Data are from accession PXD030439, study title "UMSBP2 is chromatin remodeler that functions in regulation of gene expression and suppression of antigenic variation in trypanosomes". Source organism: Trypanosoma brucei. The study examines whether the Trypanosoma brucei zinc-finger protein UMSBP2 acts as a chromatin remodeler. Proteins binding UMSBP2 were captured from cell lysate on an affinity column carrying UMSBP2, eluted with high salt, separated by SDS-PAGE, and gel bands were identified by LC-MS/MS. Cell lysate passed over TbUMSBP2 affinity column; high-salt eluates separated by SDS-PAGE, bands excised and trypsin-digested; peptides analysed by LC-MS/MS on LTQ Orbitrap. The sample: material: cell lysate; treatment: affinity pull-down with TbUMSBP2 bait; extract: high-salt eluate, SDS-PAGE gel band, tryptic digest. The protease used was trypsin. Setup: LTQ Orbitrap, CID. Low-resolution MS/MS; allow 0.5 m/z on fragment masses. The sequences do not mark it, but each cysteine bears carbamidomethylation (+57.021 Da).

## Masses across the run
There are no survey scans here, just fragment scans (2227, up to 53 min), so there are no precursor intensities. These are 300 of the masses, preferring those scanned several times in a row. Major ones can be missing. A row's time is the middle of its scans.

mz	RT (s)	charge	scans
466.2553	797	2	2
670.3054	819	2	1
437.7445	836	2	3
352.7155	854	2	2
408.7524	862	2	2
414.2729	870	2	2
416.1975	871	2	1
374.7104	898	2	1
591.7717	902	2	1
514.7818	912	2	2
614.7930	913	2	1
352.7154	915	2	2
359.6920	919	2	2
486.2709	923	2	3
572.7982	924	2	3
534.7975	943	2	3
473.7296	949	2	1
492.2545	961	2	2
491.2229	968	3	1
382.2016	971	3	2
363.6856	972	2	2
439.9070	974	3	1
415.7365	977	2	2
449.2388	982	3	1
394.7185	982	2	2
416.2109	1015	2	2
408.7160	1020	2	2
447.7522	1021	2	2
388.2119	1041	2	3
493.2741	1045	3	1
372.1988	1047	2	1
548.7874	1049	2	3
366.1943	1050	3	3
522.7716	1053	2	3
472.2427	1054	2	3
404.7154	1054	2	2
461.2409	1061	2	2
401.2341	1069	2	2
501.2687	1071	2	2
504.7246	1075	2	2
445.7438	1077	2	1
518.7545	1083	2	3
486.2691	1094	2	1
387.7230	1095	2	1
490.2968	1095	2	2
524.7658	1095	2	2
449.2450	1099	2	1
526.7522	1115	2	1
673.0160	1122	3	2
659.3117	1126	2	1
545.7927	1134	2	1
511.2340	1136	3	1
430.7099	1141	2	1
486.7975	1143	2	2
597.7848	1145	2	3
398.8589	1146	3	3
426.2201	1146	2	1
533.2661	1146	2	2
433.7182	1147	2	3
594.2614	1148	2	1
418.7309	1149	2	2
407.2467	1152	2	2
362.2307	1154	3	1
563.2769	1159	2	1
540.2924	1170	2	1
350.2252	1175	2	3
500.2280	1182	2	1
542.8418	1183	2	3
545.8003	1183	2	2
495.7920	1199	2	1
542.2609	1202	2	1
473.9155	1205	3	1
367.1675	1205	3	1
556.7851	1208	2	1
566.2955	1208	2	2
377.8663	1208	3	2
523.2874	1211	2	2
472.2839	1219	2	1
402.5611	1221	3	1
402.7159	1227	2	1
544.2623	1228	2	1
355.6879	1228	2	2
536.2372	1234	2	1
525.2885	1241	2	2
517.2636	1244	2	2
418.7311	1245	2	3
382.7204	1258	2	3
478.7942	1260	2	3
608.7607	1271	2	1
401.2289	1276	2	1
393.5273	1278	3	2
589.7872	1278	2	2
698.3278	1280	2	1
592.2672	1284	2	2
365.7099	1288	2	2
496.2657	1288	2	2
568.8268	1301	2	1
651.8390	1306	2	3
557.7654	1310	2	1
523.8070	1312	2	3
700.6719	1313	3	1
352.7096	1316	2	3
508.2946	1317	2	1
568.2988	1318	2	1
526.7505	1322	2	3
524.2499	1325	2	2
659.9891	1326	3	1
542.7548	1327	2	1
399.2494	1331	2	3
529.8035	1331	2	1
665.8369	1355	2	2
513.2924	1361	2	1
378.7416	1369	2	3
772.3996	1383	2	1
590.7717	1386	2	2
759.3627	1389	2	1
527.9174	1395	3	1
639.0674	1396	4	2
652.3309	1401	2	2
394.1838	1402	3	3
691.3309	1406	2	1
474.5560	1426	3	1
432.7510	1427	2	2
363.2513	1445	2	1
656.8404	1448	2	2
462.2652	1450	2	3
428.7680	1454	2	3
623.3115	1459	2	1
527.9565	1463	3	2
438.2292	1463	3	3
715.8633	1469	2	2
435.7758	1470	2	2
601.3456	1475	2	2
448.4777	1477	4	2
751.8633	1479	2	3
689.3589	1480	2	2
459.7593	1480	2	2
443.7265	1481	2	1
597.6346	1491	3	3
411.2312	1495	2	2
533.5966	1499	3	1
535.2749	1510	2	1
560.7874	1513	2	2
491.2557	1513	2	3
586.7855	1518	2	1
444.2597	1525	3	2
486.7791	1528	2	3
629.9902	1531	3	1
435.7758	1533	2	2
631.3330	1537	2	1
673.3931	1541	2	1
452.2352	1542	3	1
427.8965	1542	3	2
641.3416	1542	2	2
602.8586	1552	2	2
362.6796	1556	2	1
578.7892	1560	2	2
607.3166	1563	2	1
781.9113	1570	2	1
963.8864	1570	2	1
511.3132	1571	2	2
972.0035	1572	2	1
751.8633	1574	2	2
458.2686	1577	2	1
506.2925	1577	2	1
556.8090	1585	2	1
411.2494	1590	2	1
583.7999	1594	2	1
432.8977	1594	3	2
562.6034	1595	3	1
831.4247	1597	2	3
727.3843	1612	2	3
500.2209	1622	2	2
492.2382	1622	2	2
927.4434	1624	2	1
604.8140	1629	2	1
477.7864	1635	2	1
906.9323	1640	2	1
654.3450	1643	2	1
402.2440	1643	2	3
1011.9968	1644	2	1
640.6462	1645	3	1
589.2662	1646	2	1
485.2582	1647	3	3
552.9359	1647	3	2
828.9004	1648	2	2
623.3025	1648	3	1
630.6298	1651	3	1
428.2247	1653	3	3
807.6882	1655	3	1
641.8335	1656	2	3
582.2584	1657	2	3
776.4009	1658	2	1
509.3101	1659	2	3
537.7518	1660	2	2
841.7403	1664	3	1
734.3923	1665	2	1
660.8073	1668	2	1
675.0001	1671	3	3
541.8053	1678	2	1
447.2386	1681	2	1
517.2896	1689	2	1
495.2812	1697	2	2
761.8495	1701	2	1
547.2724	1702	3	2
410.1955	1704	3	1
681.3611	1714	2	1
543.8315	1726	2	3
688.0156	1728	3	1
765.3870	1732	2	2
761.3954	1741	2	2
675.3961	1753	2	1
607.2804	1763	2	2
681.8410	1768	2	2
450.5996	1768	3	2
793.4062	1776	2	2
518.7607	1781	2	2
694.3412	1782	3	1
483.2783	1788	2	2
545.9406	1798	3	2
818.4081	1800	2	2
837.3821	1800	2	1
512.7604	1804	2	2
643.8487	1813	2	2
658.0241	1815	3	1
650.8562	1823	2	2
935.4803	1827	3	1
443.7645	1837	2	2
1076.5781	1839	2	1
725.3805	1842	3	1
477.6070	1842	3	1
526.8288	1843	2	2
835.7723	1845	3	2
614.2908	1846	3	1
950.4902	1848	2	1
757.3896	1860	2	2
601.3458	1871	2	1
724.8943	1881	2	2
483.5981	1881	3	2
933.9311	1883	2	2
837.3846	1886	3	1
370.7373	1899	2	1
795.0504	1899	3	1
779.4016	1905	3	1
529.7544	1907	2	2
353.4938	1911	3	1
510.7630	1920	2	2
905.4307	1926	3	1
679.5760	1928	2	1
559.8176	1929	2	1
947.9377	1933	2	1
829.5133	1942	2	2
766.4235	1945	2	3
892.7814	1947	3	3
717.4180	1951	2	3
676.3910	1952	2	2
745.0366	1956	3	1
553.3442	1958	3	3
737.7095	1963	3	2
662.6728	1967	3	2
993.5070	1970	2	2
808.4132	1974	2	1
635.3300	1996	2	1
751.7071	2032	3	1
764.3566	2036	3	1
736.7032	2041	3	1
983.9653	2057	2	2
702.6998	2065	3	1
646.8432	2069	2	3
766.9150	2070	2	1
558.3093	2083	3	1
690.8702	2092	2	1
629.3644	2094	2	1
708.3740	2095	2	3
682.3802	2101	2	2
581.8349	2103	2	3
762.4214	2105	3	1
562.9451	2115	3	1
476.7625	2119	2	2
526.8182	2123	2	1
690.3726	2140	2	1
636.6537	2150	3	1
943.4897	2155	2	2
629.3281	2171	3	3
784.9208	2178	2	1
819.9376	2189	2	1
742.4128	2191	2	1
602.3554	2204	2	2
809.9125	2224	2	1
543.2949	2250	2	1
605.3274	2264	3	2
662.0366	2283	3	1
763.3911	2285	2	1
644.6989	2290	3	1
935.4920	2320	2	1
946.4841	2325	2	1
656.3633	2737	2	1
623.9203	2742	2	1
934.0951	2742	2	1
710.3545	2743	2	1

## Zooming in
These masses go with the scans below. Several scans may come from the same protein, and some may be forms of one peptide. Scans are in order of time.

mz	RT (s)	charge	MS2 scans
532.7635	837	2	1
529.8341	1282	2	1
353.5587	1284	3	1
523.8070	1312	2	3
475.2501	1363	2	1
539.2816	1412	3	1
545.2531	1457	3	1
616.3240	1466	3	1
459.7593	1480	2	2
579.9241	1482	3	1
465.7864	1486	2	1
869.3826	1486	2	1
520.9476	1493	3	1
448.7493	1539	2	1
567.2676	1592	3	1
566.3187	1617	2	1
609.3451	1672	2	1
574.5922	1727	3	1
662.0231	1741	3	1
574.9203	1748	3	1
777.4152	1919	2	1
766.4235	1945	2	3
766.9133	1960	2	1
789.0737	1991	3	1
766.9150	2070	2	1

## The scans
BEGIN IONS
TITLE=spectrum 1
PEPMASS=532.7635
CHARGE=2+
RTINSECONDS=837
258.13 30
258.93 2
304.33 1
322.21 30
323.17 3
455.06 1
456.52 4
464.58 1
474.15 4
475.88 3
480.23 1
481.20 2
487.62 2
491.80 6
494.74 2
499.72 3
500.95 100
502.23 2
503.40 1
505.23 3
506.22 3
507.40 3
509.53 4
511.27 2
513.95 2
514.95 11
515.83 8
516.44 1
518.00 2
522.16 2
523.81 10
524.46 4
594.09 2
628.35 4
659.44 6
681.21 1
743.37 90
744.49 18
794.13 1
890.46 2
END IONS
Annotation: y2 +M[+15.9949]R = 322.21; b5 = 628.35; b6 +D = 743.37; parent-H2O++ = 523.81; b6 isotope = 744.49
First choice: RQTLEDM[+15.9949]R (0.95)
Source protein: Polyadenylate-binding protein (Tb09.211.2150, Q38DU2)

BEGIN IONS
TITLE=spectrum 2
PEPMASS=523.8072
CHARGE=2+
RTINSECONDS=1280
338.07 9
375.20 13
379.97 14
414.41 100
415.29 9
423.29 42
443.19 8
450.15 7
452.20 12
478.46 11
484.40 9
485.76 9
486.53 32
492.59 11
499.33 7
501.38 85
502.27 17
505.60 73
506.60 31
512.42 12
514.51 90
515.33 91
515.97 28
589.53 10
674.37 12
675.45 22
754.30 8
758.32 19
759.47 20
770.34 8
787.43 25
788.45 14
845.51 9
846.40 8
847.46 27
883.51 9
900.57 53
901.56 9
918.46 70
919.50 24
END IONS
Annotation: y4 = 486.53; y7 +CNS = 847.46; y8 +A = 918.46; b6 = 674.37; b7 +L = 787.43; b8 +L = 900.57; b7-NH3 = 770.34; b8-NH3 = 883.51; a7 = 759.47; parent-H2O++ = 514.51; b7 isotope = 788.45; y8 isotope = 919.50
First choice: KACNSLLLK (0.99)
Source protein: phosphopyruvate hydratase (Tb10.70.4740, Q38BV6)

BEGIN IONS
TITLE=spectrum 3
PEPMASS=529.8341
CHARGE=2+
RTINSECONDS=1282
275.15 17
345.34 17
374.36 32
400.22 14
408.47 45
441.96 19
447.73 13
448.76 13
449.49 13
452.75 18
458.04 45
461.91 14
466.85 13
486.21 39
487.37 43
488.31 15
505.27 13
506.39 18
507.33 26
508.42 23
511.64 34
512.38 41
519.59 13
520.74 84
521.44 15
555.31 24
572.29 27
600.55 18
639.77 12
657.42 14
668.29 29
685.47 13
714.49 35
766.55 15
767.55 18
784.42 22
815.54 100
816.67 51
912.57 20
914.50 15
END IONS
Annotation: y2 +KK = 275.15; y3 +V = 374.36; y4 +I = 487.37; y5 +I = 600.55; y6 +N = 714.49; y7 +T = 815.54; y7++ = 408.47; y8 +V = 914.50; y8++ = 458.04; y9++ +G = 486.21; b6 = 572.29; b7 +I = 685.47; b8 +V = 784.42; b9 +K = 912.57; b6-NH3 = 555.31; b7-NH3 = 668.29; a7 = 657.42; parent-H2O++ = 520.74; y4 isotope = 488.31; y7 isotope = 816.67
First choice: SGVTNIIVKK (0.99)
Source protein: Polyadenylate-binding protein (Tb09.211.2150, Q38DU2)

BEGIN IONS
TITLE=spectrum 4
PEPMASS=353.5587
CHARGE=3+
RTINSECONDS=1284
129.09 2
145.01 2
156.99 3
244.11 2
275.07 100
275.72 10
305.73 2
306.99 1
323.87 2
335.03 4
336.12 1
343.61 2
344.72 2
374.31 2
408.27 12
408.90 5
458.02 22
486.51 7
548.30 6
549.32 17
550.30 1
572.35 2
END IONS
The same neutral mass as scan 3, at another charge and at about the same time. Recurring here: that scan's y2, y7++, y8++ and y9++.
Annotation: y2 +KK = 275.07; y7++ = 408.27; y8++ +V = 458.02; y9++ +G = 486.51; b2 +SG = 145.01
First choice: SGVTNIIVKK (0.99)
Source protein: Polyadenylate-binding protein (Tb09.211.2150, Q38DU2)

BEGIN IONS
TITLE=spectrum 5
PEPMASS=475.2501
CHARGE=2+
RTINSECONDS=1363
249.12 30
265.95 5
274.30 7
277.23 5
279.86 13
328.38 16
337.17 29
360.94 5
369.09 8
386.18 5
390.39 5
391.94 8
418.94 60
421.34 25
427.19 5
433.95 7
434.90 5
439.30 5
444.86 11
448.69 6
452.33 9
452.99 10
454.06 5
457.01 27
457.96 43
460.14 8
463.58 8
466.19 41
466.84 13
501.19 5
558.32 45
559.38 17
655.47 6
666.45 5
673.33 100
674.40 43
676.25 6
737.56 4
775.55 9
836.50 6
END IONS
Annotation: y2 +VR = 274.30; y3 +F = 421.34; y4 +H = 558.32; y4++ = 279.86; y5 +D = 673.33; y5++ = 337.17; y6 +Y = 836.50; y6++ = 418.94; b2 +LY = 277.23; b5 +DHF = 676.25; b6 +V = 775.55; y5-H2O = 655.47; y5-H2O++ = 328.38; a2 = 249.12; a4 = 501.19; parent-H2O++ = 466.19; y4 isotope = 559.38; y5 isotope = 674.40
First choice: LYDHFVR (0.99)
Source protein: Polyadenylate-binding protein (Tb09.211.2150, Q38DU2)

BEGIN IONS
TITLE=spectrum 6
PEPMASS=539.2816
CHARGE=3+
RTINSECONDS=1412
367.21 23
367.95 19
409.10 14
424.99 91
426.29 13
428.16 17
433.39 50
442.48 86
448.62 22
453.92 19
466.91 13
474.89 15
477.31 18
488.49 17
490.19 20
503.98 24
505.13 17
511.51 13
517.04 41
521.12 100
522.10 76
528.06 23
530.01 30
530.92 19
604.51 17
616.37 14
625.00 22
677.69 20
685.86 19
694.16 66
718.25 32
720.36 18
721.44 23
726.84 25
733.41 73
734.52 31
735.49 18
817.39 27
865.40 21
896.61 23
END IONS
Annotation: y3 +YVK = 409.10; y6 +PNL = 733.41; y6++ = 367.21; y7 +Y = 896.61; y7++ = 448.62; y10++ +HSK = 625.00; b6 = 720.36; b7++ +Y = 442.48; b10++ +PNL = 604.51; b11++ +Y = 685.86; b7-H2O = 865.40; b7-H2O++ = 433.39; y6 isotope = 734.52
First choice: [-17.0265]-QQQHSKYPNLYVK (0.99)
Source protein: Polyadenylate-binding protein (Tb09.211.2150, Q38DU2)

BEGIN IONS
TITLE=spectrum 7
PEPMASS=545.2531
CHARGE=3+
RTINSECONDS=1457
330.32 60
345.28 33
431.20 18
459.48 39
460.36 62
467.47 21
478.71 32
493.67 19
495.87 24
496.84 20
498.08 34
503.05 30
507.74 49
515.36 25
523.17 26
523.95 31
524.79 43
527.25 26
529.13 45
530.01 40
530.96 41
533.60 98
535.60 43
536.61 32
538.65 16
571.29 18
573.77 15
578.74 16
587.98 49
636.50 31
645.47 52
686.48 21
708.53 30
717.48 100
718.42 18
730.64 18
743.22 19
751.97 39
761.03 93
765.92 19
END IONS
Annotation: y3 +AVR = 345.28; y4 +D = 460.36; y13++ = 761.03; y13+++ = 507.74; b5++ = 330.32; b7++ +EE = 459.48; b8++ +S = 503.05; b9++ +A = 538.65; b10++ +V = 587.98; b11++ +D = 645.47; b13++ +AV = 730.64; y7 or y12++ = 717.48
First choice: ISYEKEESAVDAVR with a calcium ion in place of two protons (+37.947 Da) (unlocalised) (0.90)
Source protein: Polyadenylate-binding protein (Tb09.211.2150, Q38DU2)

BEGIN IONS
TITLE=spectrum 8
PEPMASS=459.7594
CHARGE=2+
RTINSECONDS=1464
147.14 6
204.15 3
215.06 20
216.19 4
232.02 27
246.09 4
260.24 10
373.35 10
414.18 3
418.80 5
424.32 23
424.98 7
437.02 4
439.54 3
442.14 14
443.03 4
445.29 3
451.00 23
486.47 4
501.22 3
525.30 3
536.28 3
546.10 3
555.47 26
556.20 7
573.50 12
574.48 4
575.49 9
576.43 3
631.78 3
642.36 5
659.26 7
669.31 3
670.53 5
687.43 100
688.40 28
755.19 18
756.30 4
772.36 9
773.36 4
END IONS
Relative to scan 2, this peptide measures about 128.10 Da lighter. The peaks in common include that scan's y4. Moved by the same mass: that scan's b6 to 546.10 (b5 here), b7 to 659.26 (b6 here), b8 to 772.36 (b7 here).
Annotation: y1 +K = 147.14; y2 +L = 260.24; y3 +L = 373.35; y4 +L = 486.47; y5 +S = 573.50; y6 +N = 687.43; y7++ +C = 424.32; b2 +AC = 232.02; b5 +NSL = 546.10; b6 +L = 659.26; b7 +L = 772.36; y5-H2O = 555.47; y6-H2O = 669.31; y6-NH3 = 670.53; b2-NH3 = 215.06; b6-NH3 = 642.36; a2 = 204.15; parent-H2O++ = 451.00; y5 isotope = 574.48; y6 isotope = 688.40; b7 isotope = 773.36
First choice: ACNSLLLK (0.99)
Source protein: phosphopyruvate hydratase (Tb10.70.4740, Q38BV6)

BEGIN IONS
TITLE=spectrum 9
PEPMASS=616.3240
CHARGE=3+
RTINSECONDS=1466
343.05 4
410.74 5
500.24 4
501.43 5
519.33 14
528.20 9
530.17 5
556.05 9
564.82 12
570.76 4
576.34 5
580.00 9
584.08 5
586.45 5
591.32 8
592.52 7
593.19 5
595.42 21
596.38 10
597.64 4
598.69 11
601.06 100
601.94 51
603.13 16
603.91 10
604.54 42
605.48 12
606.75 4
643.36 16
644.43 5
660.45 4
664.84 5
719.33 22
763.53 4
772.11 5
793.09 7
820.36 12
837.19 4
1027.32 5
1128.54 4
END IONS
Annotation: y4 = 519.33; y6 +VT = 719.33; y7 +T = 820.36; y7++ = 410.74; y12++ = 660.45; b5 = 528.20; b10 = 1027.32; b11 +T = 1128.54; b11++ = 564.82; b13++ +VT = 664.84; b16++ +NTE = 837.19; b15-H2O++ = 763.53; a5 = 500.24
First choice: GKTQIVGDDLTVTNTER (0.90)
Source protein: phosphopyruvate hydratase (Tb10.70.4740, Q38BV6)

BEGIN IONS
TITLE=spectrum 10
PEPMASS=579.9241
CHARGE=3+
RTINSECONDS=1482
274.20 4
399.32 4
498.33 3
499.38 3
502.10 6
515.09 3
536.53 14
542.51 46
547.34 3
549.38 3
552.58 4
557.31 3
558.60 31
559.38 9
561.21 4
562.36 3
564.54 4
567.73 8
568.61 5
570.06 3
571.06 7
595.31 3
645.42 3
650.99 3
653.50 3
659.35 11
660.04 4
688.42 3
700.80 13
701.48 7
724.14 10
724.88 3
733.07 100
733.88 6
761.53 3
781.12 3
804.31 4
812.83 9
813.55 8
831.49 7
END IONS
Annotation: y3 +SHR = 399.32; y4 +V = 498.33; y5 +M[+15.9949] = 645.42; y7 +SV = 831.49; y11++ = 659.35; y12++ +M[+15.9949] = 733.07; y13++ +C = 812.83; y13+++ = 542.51; b2 +LC = 274.20; y12-H2O++ = 724.14; y13-H2O+++ = 536.53
First choice: LCM[+15.9949]ENGWSVM[+15.9949]VSHR (0.99)
Source protein: phosphopyruvate hydratase (Tb10.70.4740, Q38BV6)

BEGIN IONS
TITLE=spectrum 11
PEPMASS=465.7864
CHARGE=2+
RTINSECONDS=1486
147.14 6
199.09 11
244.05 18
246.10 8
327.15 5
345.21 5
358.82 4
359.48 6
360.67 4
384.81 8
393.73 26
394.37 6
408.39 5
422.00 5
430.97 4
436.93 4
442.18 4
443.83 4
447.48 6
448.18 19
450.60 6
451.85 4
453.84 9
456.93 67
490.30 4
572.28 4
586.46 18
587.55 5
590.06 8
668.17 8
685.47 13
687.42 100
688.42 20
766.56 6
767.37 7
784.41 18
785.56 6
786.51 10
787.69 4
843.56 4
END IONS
Relative to scan 3, this peptide measures about 128.10 Da lighter. The peaks in common include scan 3's b6, b7 and b8. Moved by the same mass: scan 3's y2 to 147.14 (y1 here), y3 to 246.10 (y2 here), y6 to 586.46 (y5 here), y7 to 687.42 (y6 here), y8 to 786.51 (y7 here).
Annotation: y1 +K = 147.14; y2 +V = 246.10; y5 +NII = 586.46; y6 +T = 687.42; y7 +V = 786.51; y7++ = 393.73; y8 +G = 843.56; b3 +SGV = 244.05; b4 +T = 345.21; b6 +NI = 572.28; b7 +I = 685.47; b8 +V = 784.41; y7-H2O++ = 384.81; b4-H2O = 327.15; b5-NH3 = 442.18; b8-H2O = 766.56; b8-NH3 = 767.37; parent-H2O++ = 456.93; y5 isotope = 587.55; y6 isotope = 688.42; b8 isotope = 785.56; y7 isotope = 787.69
First choice: SGVTNIIVK (0.99)
Source protein: Polyadenylate-binding protein (Tb09.211.2150, Q38DU2)

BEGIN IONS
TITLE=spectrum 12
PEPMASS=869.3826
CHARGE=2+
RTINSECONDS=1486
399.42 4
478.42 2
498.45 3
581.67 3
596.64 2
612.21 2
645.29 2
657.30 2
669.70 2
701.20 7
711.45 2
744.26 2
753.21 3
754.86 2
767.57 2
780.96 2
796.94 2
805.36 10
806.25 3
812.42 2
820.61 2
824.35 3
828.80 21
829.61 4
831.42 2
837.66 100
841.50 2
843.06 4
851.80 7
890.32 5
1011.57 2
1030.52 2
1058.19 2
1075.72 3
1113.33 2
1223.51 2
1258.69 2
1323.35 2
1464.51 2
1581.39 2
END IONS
The same neutral mass as scan 10, at another charge and at about the same time. The peaks in common include scan 10's y3, y4, y5 and y7.
Annotation: y3 +SHR = 399.42; y4 +V = 498.45; y5 +M[+15.9949] = 645.29; y7 +SV = 831.42; y12 = 1464.51; b7-NH3 = 890.32; b10-NH3 = 1223.51
First choice: LCM[+15.9949]ENGWSVM[+15.9949]VSHR (0.90)
Source protein: phosphopyruvate hydratase (Tb10.70.4740, Q38BV6)

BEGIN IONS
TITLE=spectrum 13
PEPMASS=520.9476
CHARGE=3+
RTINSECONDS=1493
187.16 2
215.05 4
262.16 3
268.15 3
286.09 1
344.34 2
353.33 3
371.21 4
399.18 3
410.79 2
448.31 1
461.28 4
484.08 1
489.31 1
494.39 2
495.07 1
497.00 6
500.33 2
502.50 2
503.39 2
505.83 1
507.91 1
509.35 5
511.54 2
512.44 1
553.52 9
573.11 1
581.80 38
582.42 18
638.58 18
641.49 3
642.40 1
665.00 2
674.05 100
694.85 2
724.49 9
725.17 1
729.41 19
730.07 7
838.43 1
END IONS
Annotation: y2 +SR = 262.16; y6++ = 353.33; y8++ +TD = 461.28; y9++ +A = 497.00; y10++ +L = 553.52; y11++ +G = 581.80; y12++ +I = 638.58; y13++ +A = 674.05; y14++ +T = 724.49; b2 +LT = 215.05; b4 +AI = 399.18; b3-H2O = 268.15; b13-H2O++ = 641.49; a2 = 187.16
First choice: LTAIGLATDEKGESR (0.99)
Source protein: Polyadenylate-binding protein (Tb09.211.2150, Q38DU2)

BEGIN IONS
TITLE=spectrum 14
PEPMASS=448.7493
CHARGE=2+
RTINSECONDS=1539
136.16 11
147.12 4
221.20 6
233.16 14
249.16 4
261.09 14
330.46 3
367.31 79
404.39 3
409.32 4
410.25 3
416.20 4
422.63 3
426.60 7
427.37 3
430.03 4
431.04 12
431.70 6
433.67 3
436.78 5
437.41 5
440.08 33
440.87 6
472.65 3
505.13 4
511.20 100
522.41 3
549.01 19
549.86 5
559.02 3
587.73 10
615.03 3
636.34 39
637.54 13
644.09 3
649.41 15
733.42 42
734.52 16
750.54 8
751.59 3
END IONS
Compared with scan 6, this peptide measures about 719.34 Da lighter. The peaks in common include that scan's y3, y6 and y6++.
Annotation: y1 +K = 147.12; y3 +YV = 409.32; y4 +L = 522.41; y5 +N = 636.34; y6 +P = 733.42; y6++ = 367.31; b2 +YP = 261.09; b6 = 750.54; a2 = 233.16; parent-H2O++ = 440.08; y5 isotope = 637.54; y6 isotope = 734.52; b6 isotope = 751.59
First choice: YPNLYVK (0.98)
Source protein: Polyadenylate-binding protein (Tb09.211.2150, Q38DU2)

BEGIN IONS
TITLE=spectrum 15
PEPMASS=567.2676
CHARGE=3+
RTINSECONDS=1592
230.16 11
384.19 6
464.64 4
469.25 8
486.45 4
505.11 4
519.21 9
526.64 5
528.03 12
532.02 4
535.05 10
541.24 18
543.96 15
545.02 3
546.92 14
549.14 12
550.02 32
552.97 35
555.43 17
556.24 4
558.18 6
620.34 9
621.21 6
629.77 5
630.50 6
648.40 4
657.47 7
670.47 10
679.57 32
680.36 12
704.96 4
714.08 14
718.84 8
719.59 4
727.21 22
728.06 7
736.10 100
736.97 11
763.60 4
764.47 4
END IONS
Against scan 9, this peptide measures about 147.17 Da lighter. The peaks in common include scan 9's y4 and y6. Shifted by that mass, divided by the ion's charge: scan 9's b16++ to 763.60 (b14++ here).
Annotation: y4 = 519.21; y5 +T = 620.34; y6 +V = 719.59; y9++ +D[+37.9469]LT = 543.96; y11++ +GD = 629.77; y12++ +V = 679.57; y13++ +I = 736.10; b2 +TQ = 230.16; b7++ = 384.19; b10++ +LTV = 541.24; b12++ +TN = 648.40; b14++ +TE = 763.60; y12-H2O++ = 670.47
First choice: TQIVGDDLTVTNTER plus a calcium ion in place of two protons (+37.947 Da), site not determined (0.90)
Source protein: phosphopyruvate hydratase (Tb10.70.4740, Q38BV6)

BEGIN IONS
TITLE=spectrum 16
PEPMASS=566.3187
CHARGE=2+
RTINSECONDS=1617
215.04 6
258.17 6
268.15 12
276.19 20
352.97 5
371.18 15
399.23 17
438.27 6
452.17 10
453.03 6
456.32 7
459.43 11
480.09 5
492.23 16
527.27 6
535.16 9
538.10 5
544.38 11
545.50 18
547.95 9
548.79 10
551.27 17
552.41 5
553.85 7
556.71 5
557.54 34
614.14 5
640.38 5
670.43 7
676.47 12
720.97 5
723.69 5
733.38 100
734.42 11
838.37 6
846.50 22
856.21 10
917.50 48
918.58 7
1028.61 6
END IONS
Against scan 13, this peptide measures about 429.20 Da lighter. Recurring here: that scan's b2 and b4. Shifted by that mass, divided by the ion's charge: scan 13's y13++ to 459.43 (y9++ here).
Annotation: y2 +EK = 276.19; y4 +TD = 492.23; y6 +LA = 676.47; y7 +G = 733.38; y8 +I = 846.50; y9 +A = 917.50; y9++ = 459.43; b2 +LT = 215.04; b4 +AI = 399.23; b5 +G = 456.32; b7 +LA = 640.38; b3-H2O = 268.15; b5-H2O = 438.27; b6-H2O = 551.27; b9-H2O = 838.37; parent-H2O++ = 557.54; b6-H2O isotope = 552.41; y7 isotope = 734.42; y9 isotope = 918.58
First choice: LTAIGLATDEK (0.99)
Source protein: Polyadenylate-binding protein (Tb09.211.2150, Q38DU2)

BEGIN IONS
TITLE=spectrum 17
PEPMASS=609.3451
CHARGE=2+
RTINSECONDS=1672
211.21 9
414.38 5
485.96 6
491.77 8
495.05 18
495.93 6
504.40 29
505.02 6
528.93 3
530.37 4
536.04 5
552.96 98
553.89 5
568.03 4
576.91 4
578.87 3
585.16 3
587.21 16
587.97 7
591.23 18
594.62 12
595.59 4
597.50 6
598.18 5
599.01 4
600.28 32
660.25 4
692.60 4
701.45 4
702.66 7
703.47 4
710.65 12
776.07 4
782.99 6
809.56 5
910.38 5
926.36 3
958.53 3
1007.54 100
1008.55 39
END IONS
Annotation: y6 = 710.65; y7 +V = 809.56; y9 +PT = 1007.54; y9++ = 504.40; y10++ +P = 552.96; b2 +LP = 211.21; b9 = 958.53; parent-H2O++ = 600.28; y9 isotope = 1008.55
First choice: LPPTVDTYALK (0.98)
Source protein: Polyadenylate-binding protein (Tb09.211.2150, Q38DU2)

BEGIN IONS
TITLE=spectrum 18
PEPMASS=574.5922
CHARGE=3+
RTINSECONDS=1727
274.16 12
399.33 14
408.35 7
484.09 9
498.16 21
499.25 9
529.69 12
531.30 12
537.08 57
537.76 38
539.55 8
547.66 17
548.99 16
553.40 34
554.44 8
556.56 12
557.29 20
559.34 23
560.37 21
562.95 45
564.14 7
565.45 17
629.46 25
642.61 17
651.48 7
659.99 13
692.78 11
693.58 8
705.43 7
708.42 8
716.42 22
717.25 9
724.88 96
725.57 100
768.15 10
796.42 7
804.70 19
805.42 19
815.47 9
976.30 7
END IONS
Relative to scan 10, the neutral mass is about 16.00 Da lighter. Shared peaks include scan 10's b2 and y3. Shifted by that mass, divided by the ion's charge: scan 10's y5 to 629.46, y7 to 815.47, y11++ to 651.48, y12++ to 724.88, y13+++ to 537.08.
Annotation: y3 +SHR = 399.33; y5 +MV = 629.46; y7 +SV = 815.47; y7++ = 408.35; y9++ +GW = 529.69; y11++ +EN = 651.48; y12++ +M[+15.9949] = 724.88; y13+++ +C = 537.08; b2 +LC = 274.16; b9++ = 547.66; b8-H2O = 976.30; y4 or b8++ = 498.16
First choice: LCM[+15.9949]ENGWSVMVSHR (0.98)
Source protein: phosphopyruvate hydratase (Tb10.70.4740, Q38BV6)

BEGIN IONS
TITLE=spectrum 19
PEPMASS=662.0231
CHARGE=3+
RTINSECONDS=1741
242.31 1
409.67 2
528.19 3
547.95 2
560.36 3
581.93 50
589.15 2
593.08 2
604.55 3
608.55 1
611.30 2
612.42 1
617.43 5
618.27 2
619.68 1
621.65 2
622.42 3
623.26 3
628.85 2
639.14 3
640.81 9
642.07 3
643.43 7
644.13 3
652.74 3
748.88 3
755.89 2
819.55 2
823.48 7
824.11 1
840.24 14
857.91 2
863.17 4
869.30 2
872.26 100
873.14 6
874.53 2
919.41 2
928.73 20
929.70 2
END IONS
Annotation: y4 = 528.19; y10++ = 617.43; y14++ = 823.48; y15++ +P = 872.26; y15+++ = 581.93; y16++ +L = 928.73
First choice: KLPPTVDTYALKEM[+15.9949]FSK (0.90)
Source protein: Polyadenylate-binding protein (Tb09.211.2150, Q38DU2)

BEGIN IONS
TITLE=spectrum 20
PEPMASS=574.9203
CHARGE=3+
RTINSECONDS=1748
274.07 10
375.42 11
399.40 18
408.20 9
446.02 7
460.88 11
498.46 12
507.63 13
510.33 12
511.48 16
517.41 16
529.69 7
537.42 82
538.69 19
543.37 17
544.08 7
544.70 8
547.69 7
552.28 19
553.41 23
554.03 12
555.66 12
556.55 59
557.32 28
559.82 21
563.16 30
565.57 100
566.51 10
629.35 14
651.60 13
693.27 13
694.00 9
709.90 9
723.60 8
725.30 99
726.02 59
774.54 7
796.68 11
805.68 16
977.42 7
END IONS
Against scan 18, this peptide measures about 0.98 Da heavier. Recurring here: that scan's b2, b9++, y3, y5, y7++, y9++, y12++ and y13+++.
Annotation: y3 +SHR = 399.40; y4 +V = 498.46; y5 +M = 629.35; y7++ +SV = 408.20; y9++ +GW = 529.69; y12++ +M[+15.9949]EN[+0.9840] = 725.30; y13++ +C = 805.68; y13+++ = 537.42; b2 +LC = 274.07; b9++ = 547.69; y13-H2O++ = 796.68; b7-H2O++ = 446.02; b8-H2O = 977.42
First choice: LCM[+15.9949]EN[+0.9840]GWSVMVSHR (0.95)
Source protein: phosphopyruvate hydratase (Tb10.70.4740, Q38BV6)

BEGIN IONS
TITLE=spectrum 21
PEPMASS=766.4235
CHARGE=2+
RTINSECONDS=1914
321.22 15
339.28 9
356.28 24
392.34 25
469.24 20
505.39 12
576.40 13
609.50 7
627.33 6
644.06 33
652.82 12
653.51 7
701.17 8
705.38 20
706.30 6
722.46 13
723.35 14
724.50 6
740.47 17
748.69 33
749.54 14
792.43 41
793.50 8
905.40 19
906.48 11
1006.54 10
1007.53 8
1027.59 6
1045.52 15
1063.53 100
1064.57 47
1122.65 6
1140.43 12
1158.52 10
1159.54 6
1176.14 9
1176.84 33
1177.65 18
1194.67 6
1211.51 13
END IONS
Annotation: y3 +SSK = 321.22; y4 +A = 392.34; y5 +I = 505.39; y6 +A = 576.40; y7 +E = 705.38; y8 +S = 792.43; y9 +I = 905.40; y10 +T = 1006.54; y11 +G = 1063.53; y12 +I = 1176.84; y13++ +Q = 652.82; b3 +INQ = 356.28; b4 +I = 469.24; b6 +GT = 627.33; b7 +I = 740.47; b10 +SEA = 1027.59; b11 +I = 1140.43; b12 +A = 1211.51; y11-H2O = 1045.52; y13-H2O++ = 644.06; b3-NH3 = 339.28; b6-H2O = 609.50; b7-H2O = 722.46; b7-NH3 = 723.35; b11-H2O = 1122.65; b12-NH3 = 1194.67; y7 isotope = 706.30; b7-NH3 isotope = 724.50; y8 isotope = 793.50; y9 isotope = 906.48; y10 isotope = 1007.53; y11 isotope = 1064.57; y12 isotope = 1177.65
First choice: INQIGTISEAIASSK (0.99)
Source protein: phosphopyruvate hydratase (Tb10.70.4740, Q38BV6)

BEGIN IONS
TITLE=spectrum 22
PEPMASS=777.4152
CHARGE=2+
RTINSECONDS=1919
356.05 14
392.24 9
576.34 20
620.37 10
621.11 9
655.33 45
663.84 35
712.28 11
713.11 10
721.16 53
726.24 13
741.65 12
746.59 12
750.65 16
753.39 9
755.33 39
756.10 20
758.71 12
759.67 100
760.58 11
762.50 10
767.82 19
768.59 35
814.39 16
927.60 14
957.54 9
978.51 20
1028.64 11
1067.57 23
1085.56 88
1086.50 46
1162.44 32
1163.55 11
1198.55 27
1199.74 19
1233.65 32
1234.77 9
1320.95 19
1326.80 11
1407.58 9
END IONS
Compared with scan 21, the neutral mass is about 21.98 Da heavier. The peaks in common include scan 21's b3, y4 and y6. Shifted by that mass: that scan's b11 to 1162.44, b12 to 1233.65, y8 to 814.39, y9 to 927.60, y10 to 1028.64.
Annotation: y4 = 392.24; y6 +AI = 576.34; y8 +SE[+21.9819] = 814.39; y9 +I = 927.60; y10 +T = 1028.64; y11 +G = 1085.56; y12 +I = 1198.55; y13 +Q = 1326.80; y13++ = 663.84; y14++ +N = 721.16; b3 +INQ = 356.05; b9 = 978.51; b11 +AI = 1162.44; b12 +A = 1233.65; b14 +SS = 1407.58; y11-H2O = 1067.57; parent-H2O++ = 768.59; y11 isotope = 1086.50; b11 isotope = 1163.55; y12 isotope = 1199.74; b12 isotope = 1234.77
First choice: INQIGTISEAIASSK and a sodium ion in place of a proton (+21.982 Da), position not fixed by the fragments (0.90)
Source protein: phosphopyruvate hydratase (Tb10.70.4740, Q38BV6)

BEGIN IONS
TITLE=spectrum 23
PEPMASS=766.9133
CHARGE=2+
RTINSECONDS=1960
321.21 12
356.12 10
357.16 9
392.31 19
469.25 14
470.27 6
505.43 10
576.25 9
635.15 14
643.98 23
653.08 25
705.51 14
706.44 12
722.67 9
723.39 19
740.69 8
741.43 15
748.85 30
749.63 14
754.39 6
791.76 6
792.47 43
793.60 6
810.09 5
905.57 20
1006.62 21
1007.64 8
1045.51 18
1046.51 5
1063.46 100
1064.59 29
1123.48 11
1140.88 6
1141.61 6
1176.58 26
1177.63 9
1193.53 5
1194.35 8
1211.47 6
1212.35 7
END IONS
Relative to scan 21, the neutral mass is about 0.98 Da heavier. Shared peaks include that scan's y6, y7, y8, y9, y10, y11, y12 and y13++.
Annotation: y3 +SSK = 321.21; y4 +A = 392.31; y5 +I = 505.43; y6 +A = 576.25; y7 +E = 705.51; y8 +S = 792.47; y9 +I = 905.57; y10 +T = 1006.62; y11 +G = 1063.46; y12 +I = 1176.58; y13++ +Q = 653.08; b7 = 741.43; b11 = 1141.61; y11-H2O = 1045.51; y13-H2O++ = 643.98; b7-H2O = 723.39; y8 isotope = 793.60; y10 isotope = 1007.64; y11 isotope = 1064.59; y12 isotope = 1177.63
First choice: IN[+0.9840]QIGTISEAIASSK (0.90); or INQ[+0.9840]IGTISEAIASSK (0.05)
Source protein: phosphopyruvate hydratase (Tb10.70.4740, Q38BV6)

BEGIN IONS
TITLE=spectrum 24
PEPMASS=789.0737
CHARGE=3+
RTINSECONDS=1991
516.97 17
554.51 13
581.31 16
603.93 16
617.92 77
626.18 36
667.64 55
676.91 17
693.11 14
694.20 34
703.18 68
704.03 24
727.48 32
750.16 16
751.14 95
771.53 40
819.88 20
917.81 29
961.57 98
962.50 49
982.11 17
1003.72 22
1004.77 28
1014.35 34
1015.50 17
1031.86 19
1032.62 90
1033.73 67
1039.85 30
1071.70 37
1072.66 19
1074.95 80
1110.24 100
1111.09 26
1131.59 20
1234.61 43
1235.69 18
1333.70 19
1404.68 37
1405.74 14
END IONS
Annotation: y6 = 626.18; y7 +T = 727.48; y9 +YA = 961.57; y10 +A = 1032.62; y10++ = 516.97; y11 +V = 1131.59; y14++ +FGY = 750.16; y22+++ = 751.14; b10 = 1014.35; b11 +G = 1071.70; b12 +Y = 1234.61; b12++ = 617.92; b13 +V = 1333.70; b13++ = 667.64; b14 +A = 1404.68; b14++ = 703.18; b16++ +YA = 819.88; b19++ +THE = 1003.72; b21++ +AA = 1074.95; b22++ +A = 1110.24; y9 isotope = 962.50; b10 isotope = 1015.50; b11 isotope = 1072.66; b12 isotope = 1235.69; b14 isotope = 1405.74
First choice: DLAGRPTVGFGYVAYATHEAAAK (0.99)
Source protein: Polyadenylate-binding protein (Tb09.211.2150, Q38DU2)

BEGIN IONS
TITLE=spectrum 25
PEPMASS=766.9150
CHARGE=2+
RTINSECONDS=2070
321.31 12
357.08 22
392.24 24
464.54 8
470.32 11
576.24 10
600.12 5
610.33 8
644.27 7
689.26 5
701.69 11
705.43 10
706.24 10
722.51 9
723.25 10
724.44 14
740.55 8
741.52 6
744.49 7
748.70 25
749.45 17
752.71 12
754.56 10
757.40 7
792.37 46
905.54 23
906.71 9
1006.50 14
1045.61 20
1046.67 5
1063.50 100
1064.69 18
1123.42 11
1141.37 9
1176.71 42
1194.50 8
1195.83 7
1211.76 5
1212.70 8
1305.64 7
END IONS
The same precursor as scan 23, but 2 min later. The peaks in common include scan 23's y4, y6, y7, y8, y9, y10, y11 and y12.
Annotation: y3 +SSK = 321.31; y4 +A = 392.24; y6 +AI = 576.24; y7 +E = 705.43; y8 +S = 792.37; y9 +I = 905.54; y10 +T = 1006.50; y11 +G = 1063.50; y12 +I = 1176.71; b3 +IN[+0.9840]Q = 357.08; b4 +I = 470.32; b11 = 1141.37; b12 +A = 1212.70; y11-H2O = 1045.61; b6-H2O = 610.33; b7-H2O = 723.25; b7-NH3 = 724.44; b12-H2O = 1194.50; b12-NH3 = 1195.83; y9 isotope = 906.71; y11 isotope = 1064.69
First choice: IN[+0.9840]QIGTISEAIASSK (0.55); or INQ[+0.9840]IGTISEAIASSK (0.40)
Source protein: phosphopyruvate hydratase (Tb10.70.4740, Q38BV6)

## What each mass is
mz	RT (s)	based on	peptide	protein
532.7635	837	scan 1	RQTLEDM[+15.9949]R	Polyadenylate-binding protein (Q38DU2)
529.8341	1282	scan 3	SGVTNIIVKK	Polyadenylate-binding protein (Q38DU2)
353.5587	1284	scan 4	SGVTNIIVKK	Polyadenylate-binding protein (Q38DU2)
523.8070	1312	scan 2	KACNSLLLK	phosphopyruvate hydratase (Q38BV6)
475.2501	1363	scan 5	LYDHFVR	Polyadenylate-binding protein (Q38DU2)
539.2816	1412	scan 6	[-17.0265]-QQQHSKYPNLYVK	Polyadenylate-binding protein (Q38DU2)
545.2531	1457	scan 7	ISYEKEESAVDAVR + a calcium ion in place of two protons (+37.947 Da) (site open)	Polyadenylate-binding protein (Q38DU2)
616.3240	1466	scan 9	GKTQIVGDDLTVTNTER	phosphopyruvate hydratase (Q38BV6)
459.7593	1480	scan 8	ACNSLLLK	phosphopyruvate hydratase (Q38BV6)
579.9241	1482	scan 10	LCM[+15.9949]ENGWSVM[+15.9949]VSHR	phosphopyruvate hydratase (Q38BV6)
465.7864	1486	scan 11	SGVTNIIVK	Polyadenylate-binding protein (Q38DU2)
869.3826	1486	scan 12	LCM[+15.9949]ENGWSVM[+15.9949]VSHR	phosphopyruvate hydratase (Q38BV6)
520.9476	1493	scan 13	LTAIGLATDEKGESR	Polyadenylate-binding protein (Q38DU2)
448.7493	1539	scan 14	YPNLYVK	Polyadenylate-binding protein (Q38DU2)
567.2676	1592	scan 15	TQIVGDDLTVTNTER, carrying a calcium ion in place of two protons (+37.947 Da) at an undetermined site	phosphopyruvate hydratase (Q38BV6)
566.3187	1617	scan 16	LTAIGLATDEK	Polyadenylate-binding protein (Q38DU2)
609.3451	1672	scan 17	LPPTVDTYALK	Polyadenylate-binding protein (Q38DU2)
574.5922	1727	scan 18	LCM[+15.9949]ENGWSVMVSHR	phosphopyruvate hydratase (Q38BV6)
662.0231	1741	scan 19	KLPPTVDTYALKEM[+15.9949]FSK	Polyadenylate-binding protein (Q38DU2)
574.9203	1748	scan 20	LCM[+15.9949]EN[+0.9840]GWSVMVSHR	phosphopyruvate hydratase (Q38BV6)
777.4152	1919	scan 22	INQIGTISEAIASSK with a sodium ion in place of a proton (+21.982 Da) (unlocalised)	phosphopyruvate hydratase (Q38BV6)
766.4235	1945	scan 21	INQIGTISEAIASSK	phosphopyruvate hydratase (Q38BV6)
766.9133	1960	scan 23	IN[+0.9840]QIGTISEAIASSK (site uncertain)	phosphopyruvate hydratase (Q38BV6)
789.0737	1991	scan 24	DLAGRPTVGFGYVAYATHEAAAK	Polyadenylate-binding protein (Q38DU2)
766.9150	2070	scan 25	IN[+0.9840]QIGTISEAIASSK (site uncertain)	phosphopyruvate hydratase (Q38BV6)

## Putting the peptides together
- Scans 1, 3, 4, 5, 6, 7, 11, 13, 14, 16, 17, 19 and 24: 12 peptides of Polyadenylate-binding protein (Tb09.211.2150, Q38DU2). These scans cover residues 25-31, 93-118, 122-136, 141-154, 217-239, 281-293 and 372-379 of its 555 residues.
- Scans 2, 8, 9, 10, 12, 15, 18, 20, 21, 22, 23 and 25: 6 peptides of phosphopyruvate hydratase (Tb10.70.4740, Q38BV6). These scans cover residues 311-327 and 335-372 of its 429 residues.